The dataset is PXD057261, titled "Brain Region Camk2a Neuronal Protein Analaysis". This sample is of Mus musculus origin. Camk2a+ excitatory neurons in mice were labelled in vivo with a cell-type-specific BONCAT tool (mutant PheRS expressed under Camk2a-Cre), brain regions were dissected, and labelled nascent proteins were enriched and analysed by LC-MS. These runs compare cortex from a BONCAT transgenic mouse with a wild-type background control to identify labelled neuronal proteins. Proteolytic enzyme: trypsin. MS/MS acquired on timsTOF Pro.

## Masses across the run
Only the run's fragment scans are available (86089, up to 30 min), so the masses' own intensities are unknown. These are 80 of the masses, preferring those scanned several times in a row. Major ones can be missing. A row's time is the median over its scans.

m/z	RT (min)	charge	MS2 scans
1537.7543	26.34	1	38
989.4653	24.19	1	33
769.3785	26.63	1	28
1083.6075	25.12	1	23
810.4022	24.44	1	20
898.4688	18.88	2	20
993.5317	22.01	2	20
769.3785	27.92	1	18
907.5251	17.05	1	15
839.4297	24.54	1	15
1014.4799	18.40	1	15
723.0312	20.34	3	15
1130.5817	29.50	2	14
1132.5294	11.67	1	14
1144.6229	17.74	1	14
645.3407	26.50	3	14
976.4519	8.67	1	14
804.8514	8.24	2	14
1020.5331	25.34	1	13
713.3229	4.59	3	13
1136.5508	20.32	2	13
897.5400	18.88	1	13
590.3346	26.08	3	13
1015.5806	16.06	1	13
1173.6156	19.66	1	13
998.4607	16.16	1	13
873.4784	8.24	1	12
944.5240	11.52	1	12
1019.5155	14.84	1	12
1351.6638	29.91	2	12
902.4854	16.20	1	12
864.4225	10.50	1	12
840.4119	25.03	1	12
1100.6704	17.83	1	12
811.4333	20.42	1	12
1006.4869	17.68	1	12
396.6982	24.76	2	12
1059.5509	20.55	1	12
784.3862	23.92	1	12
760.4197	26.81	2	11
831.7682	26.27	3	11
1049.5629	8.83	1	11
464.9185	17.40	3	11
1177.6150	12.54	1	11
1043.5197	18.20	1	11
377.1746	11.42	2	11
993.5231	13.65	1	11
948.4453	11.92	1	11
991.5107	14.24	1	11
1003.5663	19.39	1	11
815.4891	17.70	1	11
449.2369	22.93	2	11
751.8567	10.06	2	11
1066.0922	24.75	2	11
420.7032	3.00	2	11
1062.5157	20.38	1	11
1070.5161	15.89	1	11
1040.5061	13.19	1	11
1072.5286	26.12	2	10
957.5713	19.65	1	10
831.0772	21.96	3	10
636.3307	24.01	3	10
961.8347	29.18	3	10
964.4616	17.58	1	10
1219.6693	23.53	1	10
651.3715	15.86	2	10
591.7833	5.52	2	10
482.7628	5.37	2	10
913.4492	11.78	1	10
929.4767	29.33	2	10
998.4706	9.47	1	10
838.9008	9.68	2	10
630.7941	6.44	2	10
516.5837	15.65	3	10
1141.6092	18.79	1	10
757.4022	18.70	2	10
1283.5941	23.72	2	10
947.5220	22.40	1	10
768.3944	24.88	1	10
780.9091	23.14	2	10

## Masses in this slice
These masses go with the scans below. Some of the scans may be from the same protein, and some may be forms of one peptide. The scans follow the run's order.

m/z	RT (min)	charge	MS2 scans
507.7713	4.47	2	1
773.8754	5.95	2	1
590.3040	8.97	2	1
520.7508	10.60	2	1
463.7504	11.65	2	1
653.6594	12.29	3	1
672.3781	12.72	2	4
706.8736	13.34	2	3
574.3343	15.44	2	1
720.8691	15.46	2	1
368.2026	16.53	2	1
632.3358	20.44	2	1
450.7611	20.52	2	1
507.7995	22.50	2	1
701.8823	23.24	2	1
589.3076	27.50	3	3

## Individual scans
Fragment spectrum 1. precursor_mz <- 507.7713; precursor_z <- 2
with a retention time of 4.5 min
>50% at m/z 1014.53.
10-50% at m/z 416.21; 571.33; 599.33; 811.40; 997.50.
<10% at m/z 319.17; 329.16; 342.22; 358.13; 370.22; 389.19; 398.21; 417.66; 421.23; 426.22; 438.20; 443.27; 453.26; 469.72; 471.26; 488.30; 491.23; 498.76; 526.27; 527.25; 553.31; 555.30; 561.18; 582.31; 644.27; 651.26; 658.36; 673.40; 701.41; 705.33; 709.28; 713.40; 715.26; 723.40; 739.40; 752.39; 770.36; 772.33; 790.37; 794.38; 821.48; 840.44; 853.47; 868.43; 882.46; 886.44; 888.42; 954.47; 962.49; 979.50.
Ions assigned:
y3	319.17
a4	342.22
b4	370.22
y4-H2O	398.21
y4	416.21
b5-H2O	453.26
b5	471.26
precursor-H2O^2	498.76
y5-H2O	526.27
y5-NH3	527.25
a6	571.33
b6	599.33
y8-NH3	770.36
b8-NH3	794.38
b8	811.40
b9	868.43
precursor	1014.53
Candidates:
#1 RAAATQPDGK, almost certain
Source protein: Staphylococcal nuclease domain-containing protein 1 (Snd1, Q78PY7)

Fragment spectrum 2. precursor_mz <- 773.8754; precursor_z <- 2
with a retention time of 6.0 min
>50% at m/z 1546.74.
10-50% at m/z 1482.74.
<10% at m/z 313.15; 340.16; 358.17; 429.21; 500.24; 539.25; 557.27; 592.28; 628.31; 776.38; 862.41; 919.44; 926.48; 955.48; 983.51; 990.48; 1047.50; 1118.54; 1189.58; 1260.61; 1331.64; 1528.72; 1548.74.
Ions assigned:
b5-H2O	340.16
b5	358.17
b6	429.21
b7	500.24
b8-H2O	539.25
b8	557.27
y6	592.28
b9	628.31
y9	862.41
y10	919.44
y11-CH4SO	926.48
b13	955.48
y12-CH4SO	983.51
y11	990.48
y12	1047.50
y13	1118.54
y14	1189.58
y15	1260.61
y16	1331.64
precursor	1546.74
Candidates:
#1 SGAAAAAGAGGGRPGSGM[Oxidation]K, almost certain
Source protein: Potassium voltage-gated channel subfamily KQT member 5 (Kcnq5, Q9JK45)

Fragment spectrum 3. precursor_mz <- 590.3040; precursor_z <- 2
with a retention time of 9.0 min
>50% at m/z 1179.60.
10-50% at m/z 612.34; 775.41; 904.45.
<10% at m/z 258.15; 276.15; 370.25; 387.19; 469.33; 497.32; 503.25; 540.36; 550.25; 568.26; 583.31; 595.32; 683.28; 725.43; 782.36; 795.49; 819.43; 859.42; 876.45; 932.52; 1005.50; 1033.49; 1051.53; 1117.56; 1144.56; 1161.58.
Ions assigned:
y2-H2O	258.15
y2	276.15
a3	370.25
y3-H2O	387.19
a4	469.33
b4	497.32
y8-H2O^2	503.25
y4-H2O	550.25
y4	568.26
b5-NH3	595.32
b5	612.34
y5	683.28
b6	775.41
y6	782.36
a7	876.45
b7	904.45
y8-H2O	1005.50
b8	1033.49
precursor	1179.60
Candidates:
#1 RQLVDYEEK, almost certain
Source protein: Vacuolar protein sorting-associated protein 53 homolog (Vps53, Q8CCB4)

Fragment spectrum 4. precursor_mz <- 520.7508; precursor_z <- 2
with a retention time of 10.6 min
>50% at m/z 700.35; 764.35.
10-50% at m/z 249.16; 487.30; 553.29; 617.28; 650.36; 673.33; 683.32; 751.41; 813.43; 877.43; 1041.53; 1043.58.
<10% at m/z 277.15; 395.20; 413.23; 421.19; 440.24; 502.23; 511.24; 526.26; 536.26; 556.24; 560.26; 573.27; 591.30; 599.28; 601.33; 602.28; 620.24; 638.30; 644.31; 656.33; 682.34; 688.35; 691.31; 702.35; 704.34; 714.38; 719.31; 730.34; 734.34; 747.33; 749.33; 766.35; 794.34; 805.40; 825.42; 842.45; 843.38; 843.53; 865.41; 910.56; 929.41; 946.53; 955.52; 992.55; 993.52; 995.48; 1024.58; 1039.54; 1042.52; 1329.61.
Ions assigned:
a2	249.16
b2	277.15
y3	413.23
y5-CH4SO	553.29
y4	560.26
y5	617.28
y6-CH4SO	700.35
y6-NH3	747.33
y6	764.35
y7-CH4SO	813.43
y7	877.43
Candidates:
#1 YIFGM[Oxidation]THR, almost certain
Source protein: NADH dehydrogenase [ubiquinone] 1 alpha subcomplex subunit 9, mitochondrial (Ndufa9, Q9DC69)

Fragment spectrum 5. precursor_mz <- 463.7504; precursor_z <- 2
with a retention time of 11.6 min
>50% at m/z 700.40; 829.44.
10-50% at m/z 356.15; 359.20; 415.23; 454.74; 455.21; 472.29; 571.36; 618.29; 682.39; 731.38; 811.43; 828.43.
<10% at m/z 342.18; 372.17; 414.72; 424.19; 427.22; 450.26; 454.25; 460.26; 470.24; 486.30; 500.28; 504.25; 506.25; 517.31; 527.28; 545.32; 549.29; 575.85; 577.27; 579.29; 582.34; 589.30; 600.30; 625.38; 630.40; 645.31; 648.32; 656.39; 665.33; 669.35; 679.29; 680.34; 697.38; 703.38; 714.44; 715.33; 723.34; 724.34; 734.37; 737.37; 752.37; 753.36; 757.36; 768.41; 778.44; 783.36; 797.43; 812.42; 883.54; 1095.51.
Ions assigned:
y3-NH3	342.18
b3	356.15
y3	359.20
y7^2	415.23
a4	427.22
precursor-H2O^2	454.74
b4	455.21
y4	472.29
y5	571.36
y6-H2O	682.39
y6	700.40
b7-H2O	734.37
b7	752.37
y7-H2O	811.43
y7-NH3	812.42
y7	829.44
Candidates:
#1 PEEVIPSR, almost certain
Source protein: Tyrosine--tRNA ligase, cytoplasmic (Yars1, Q91WQ3)

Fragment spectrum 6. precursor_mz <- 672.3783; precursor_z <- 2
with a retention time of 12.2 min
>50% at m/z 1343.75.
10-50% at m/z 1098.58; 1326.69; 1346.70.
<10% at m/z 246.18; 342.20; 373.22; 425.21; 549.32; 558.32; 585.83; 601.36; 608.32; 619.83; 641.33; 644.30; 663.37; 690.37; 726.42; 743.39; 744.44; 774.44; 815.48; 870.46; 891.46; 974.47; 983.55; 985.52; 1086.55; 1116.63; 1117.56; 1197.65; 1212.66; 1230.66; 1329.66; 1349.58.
Ions assigned:
y2	246.18
b3	342.20
y9-H2O^2	549.32
y9^2	558.32
precursor-H2O^2	663.37
b6	726.42
y6	774.44
b8	983.55
y8-NH3	985.52
b9	1098.58
b10	1197.65
y10-H2O	1212.66
y10	1230.66
precursor	1343.75
Candidates:
#1 IDLLDRKEDVK, almost certain
Source protein: Tyrosine--tRNA ligase, cytoplasmic (Yars1, Q91WQ3)

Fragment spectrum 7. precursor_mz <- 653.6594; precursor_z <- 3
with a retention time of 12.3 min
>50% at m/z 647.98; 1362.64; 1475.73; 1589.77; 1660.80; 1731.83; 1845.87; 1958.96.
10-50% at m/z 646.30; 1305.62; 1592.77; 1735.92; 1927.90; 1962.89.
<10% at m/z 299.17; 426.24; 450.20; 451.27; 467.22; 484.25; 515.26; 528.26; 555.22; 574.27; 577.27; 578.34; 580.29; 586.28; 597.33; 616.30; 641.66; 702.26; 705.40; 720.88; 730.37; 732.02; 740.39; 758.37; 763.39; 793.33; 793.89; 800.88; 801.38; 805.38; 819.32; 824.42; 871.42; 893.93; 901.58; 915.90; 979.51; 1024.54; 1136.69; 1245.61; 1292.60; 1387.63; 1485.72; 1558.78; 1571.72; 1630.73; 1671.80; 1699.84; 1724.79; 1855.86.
Ions assigned: no assignments
Candidates: unassigned

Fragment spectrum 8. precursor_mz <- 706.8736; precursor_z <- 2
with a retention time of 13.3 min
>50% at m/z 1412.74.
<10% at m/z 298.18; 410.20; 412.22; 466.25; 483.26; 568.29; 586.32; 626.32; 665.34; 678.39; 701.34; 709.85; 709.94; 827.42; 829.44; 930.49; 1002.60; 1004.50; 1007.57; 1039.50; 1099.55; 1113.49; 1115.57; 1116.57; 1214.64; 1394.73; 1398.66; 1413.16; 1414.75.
Ions assigned:
b3	298.18
b4	412.22
b5	483.26
y6	586.32
y7	701.34
b8	827.42
y8	829.44
y9	930.49
b10	1039.50
y11	1115.57
y11+i	1116.57
y12	1214.64
precursor	1412.74
Candidates:
#1 [Formyl]-GIVNATKDPDAVGK, highly likely
Source protein: NADH dehydrogenase [ubiquinone] 1 alpha subcomplex subunit 9, mitochondrial (Ndufa9, Q9DC69)

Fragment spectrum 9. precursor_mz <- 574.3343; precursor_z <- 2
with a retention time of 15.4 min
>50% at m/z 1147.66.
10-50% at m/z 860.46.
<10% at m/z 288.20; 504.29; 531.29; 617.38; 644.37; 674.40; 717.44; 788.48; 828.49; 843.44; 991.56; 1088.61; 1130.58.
Ions assigned:
y2	288.20
b4	504.29
y5	531.29
b5	617.38
y6	644.37
b6	674.40
y8	828.49
b8-NH3	843.44
b8	860.46
y9	991.56
precursor	1147.66
Candidates:
#1 RYAIIGADLR, almost certain
Source protein: Leucine carboxyl methyltransferase 1 (Lcmt1, A2RTH5)

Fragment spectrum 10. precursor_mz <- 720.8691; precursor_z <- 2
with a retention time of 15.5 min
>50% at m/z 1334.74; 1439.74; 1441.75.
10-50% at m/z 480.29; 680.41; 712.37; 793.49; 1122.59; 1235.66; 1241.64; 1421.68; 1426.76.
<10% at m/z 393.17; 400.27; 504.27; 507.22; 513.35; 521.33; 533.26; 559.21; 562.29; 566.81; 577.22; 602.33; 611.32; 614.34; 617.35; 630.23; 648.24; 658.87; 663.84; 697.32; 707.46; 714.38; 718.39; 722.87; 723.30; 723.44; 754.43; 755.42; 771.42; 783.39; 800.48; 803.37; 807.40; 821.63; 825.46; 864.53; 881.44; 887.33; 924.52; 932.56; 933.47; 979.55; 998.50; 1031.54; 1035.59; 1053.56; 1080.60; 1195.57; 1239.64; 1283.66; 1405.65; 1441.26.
Ions assigned:
y4	480.29
b7-H2O	630.23
b7	648.24
y6	680.41
y7	793.49
y8	864.53
y9	979.55
y10	1080.60
Candidates:
#1 TGDSTDALSLPHVK, highly likely
Source protein: Potassium voltage-gated channel subfamily KQT member 5 (Kcnq5, Q9JK45)

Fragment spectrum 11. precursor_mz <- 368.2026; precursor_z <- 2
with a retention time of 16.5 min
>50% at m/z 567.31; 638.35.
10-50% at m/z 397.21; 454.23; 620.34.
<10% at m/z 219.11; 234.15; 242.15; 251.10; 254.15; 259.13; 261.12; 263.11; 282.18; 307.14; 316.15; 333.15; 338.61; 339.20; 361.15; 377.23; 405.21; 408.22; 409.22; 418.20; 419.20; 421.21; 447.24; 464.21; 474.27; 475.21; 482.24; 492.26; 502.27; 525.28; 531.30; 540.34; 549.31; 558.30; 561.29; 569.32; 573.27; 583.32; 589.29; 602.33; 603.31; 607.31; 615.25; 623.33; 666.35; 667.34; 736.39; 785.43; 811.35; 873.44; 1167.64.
Ions assigned:
y2	234.15
internal-YS	251.10
b3	282.18
b4	339.20
y3	397.21
internal-LGYS	421.21
y4	454.23
a5	474.27
b5	502.27
y5-H2O	549.31
y5	567.31
y6-H2O	620.34
y6	638.35
Candidates:
#1 PALGYSK, almost certain
Source protein: Tyrosine--tRNA ligase, cytoplasmic (Yars1, Q91WQ3)

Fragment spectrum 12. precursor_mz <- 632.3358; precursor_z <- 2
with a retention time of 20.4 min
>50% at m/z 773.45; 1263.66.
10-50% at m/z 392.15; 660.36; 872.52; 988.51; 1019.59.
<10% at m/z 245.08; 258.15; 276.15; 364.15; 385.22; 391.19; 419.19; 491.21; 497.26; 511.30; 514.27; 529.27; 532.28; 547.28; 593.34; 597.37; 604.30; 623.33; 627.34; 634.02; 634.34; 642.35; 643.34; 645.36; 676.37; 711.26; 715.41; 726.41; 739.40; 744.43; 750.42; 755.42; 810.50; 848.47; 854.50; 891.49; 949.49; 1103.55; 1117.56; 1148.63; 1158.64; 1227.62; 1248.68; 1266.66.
Ions assigned:
b2	245.08
y2-H2O	258.15
y2	276.15
a3	364.15
internal-LRD	385.22
y3	391.19
b3	392.15
b4	491.21
internal-LRDE	514.27
y4-H2O	529.27
y4	547.28
b5	604.30
precursor-H2O^2	623.33
y5-H2O	642.35
y5-NH3	643.34
y5	660.36
y6	773.45
y7-H2O	854.50
y7	872.52
b8	988.51
y8	1019.59
b9	1117.56
y9	1148.63
precursor	1263.66
Candidates:
#1 [Formyl]-SEFVILRDEK, highly likely
Source protein: Tyrosine--tRNA ligase, cytoplasmic (Yars1, Q91WQ3)

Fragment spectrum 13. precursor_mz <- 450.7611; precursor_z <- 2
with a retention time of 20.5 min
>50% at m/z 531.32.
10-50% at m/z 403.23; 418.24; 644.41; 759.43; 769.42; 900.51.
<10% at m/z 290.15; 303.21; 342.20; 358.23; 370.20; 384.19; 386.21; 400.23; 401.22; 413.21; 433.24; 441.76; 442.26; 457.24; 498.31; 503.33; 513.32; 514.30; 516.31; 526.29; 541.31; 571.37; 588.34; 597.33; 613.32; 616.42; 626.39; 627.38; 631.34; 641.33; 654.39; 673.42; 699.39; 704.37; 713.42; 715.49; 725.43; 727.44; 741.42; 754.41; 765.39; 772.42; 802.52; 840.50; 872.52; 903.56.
Ions assigned:
y2	303.21
a3	342.20
b3	370.20
y3-H2O	400.23
y3-NH3	401.22
y3	418.24
precursor-H2O^2	441.76
y4-H2O	513.32
y4-NH3	514.30
y4	531.32
y5-NH3	627.38
y5	644.41
y6-H2O	741.42
b6	754.41
y6	759.43
precursor	900.51
Candidates:
#1 [Formyl]-IDLLDRK, highly likely
Source protein: Tyrosine--tRNA ligase, cytoplasmic (Yars1, Q91WQ3)

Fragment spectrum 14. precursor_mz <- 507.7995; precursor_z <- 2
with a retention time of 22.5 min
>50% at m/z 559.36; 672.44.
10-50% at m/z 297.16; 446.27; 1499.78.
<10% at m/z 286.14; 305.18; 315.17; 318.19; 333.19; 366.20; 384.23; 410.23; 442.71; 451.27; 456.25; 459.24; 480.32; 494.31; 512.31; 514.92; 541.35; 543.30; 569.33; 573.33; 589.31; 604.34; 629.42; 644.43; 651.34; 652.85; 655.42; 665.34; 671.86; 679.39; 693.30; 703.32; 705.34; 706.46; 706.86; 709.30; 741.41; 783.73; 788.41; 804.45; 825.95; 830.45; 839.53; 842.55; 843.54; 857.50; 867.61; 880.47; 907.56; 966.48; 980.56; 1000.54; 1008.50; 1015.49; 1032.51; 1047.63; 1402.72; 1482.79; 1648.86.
Ions assigned:
internal-DGL	286.14
y3-H2O	315.17
y3	333.19
y4	446.27
b5	456.25
y5-H2O	541.35
y5	559.36
b6	569.33
y6-NH3	655.42
y6	672.44
y8	842.55
Candidates:
#1 GDGLLLLGTR, almost certain
Source protein: Potassium voltage-gated channel subfamily KQT member 5 (Kcnq5, Q9JK45)

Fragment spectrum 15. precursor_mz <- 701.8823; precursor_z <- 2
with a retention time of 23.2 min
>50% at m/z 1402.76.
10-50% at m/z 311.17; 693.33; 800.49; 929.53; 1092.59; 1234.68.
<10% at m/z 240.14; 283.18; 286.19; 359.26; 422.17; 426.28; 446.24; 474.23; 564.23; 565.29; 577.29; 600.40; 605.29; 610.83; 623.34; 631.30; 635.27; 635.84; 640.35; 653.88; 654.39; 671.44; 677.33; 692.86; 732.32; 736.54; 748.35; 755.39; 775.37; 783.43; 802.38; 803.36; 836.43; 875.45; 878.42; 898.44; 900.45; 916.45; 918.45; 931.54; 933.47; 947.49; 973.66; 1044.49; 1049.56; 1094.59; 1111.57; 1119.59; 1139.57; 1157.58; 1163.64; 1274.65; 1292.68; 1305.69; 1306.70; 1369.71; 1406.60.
Ions assigned:
b3	240.14
a4	283.18
b4	311.17
y3	359.26
a5	446.24
b5	474.23
y5	600.40
y6	671.44
b7	732.32
a8	775.37
y7	800.49
b8	803.36
b9-H2O	898.44
b9	916.45
y8	929.53
b10	1044.49
y9	1092.59
b11-H2O	1139.57
b11	1157.58
y10	1163.64
y11	1234.68
y12	1305.69
precursor	1402.76
Candidates:
#1 PAAAYEEALQLVK, highly likely

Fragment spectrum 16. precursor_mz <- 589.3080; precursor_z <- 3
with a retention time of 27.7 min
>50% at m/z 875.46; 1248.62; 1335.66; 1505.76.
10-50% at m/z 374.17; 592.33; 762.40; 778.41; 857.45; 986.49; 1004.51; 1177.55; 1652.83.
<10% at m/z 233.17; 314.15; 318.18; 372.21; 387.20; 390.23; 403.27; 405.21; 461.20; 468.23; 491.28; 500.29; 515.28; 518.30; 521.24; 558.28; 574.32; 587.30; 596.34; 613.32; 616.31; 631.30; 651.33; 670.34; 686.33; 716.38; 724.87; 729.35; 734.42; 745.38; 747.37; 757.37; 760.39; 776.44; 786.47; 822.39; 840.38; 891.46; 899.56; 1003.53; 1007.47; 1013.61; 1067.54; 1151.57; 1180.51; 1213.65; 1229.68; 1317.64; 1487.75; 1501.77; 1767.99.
Ions assigned:
a2	233.17
b3	318.18
internal-PFE	374.17
y3	390.23
internal-FGLS	405.21
internal-SPFE	461.20
y4	491.28
b5-H2O	500.29
b5	518.30
y5-H2O	574.32
y5	592.33
y12^2	724.87
internal-PWTTKD	729.35
y6	778.41
y7-H2O	857.45
y7	875.46
b8	891.46
y8-H2O	986.49
y8	1004.51
y9	1151.57
y10	1248.62
y11-H2O	1317.64
y11	1335.66
b13-NH3	1487.75
y13	1505.76
y14	1652.83
Candidates:
#1 LFGLSPFEPWTTKDK, almost certain
Source protein: NADH dehydrogenase [ubiquinone] 1 alpha subcomplex subunit 9, mitochondrial (Ndufa9, Q9DC69)

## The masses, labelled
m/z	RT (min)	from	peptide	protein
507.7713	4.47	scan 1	RAAATQPDGK	Snd1
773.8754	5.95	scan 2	SGAAAAAGAGGGRPGSGM[Oxidation]K	Kcnq5
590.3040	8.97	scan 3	RQLVDYEEK	Vps53
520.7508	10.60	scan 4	YIFGM[Oxidation]THR	Ndufa9
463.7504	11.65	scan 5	PEEVIPSR	Yars1
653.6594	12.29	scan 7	not assigned	-
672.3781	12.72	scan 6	IDLLDRKEDVK	Yars1
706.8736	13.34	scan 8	[Formyl]-GIVNATKDPDAVGK	Ndufa9
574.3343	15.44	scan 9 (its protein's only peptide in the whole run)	RYAIIGADLR	Lcmt1 (rests on one peptide)
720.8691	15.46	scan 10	TGDSTDALSLPHVK	Kcnq5
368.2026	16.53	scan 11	PALGYSK	Yars1
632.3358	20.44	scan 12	[Formyl]-SEFVILRDEK	Yars1
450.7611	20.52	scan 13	[Formyl]-IDLLDRK	Yars1
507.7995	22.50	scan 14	GDGLLLLGTR	Kcnq5
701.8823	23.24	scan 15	PAAAYEEALQLVK	-
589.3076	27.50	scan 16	LFGLSPFEPWTTKDK	Ndufa9

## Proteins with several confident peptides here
- Scans 2, 10 and 14: 3 peptides of Potassium voltage-gated channel subfamily KQT member 5 (Kcnq5, Q9JK45). These scans cover residues 20-38, 56-65 and 918-931 of its 933 residues.
- Scans 4, 8 and 16: 3 peptides of NADH dehydrogenase [ubiquinone] 1 alpha subcomplex subunit 9, mitochondrial (Ndufa9, Q9DC69). These scans cover residues 248-261, 279-286 and 304-318 of its 377 residues.
- Scans 5, 6, 11, 12 and 13: 5 peptides of Tyrosine--tRNA ligase, cytoplasmic (Yars1, Q91WQ3). These scans cover residues 200-206, 232-242, 273-282 and 360-367 of its 528 residues.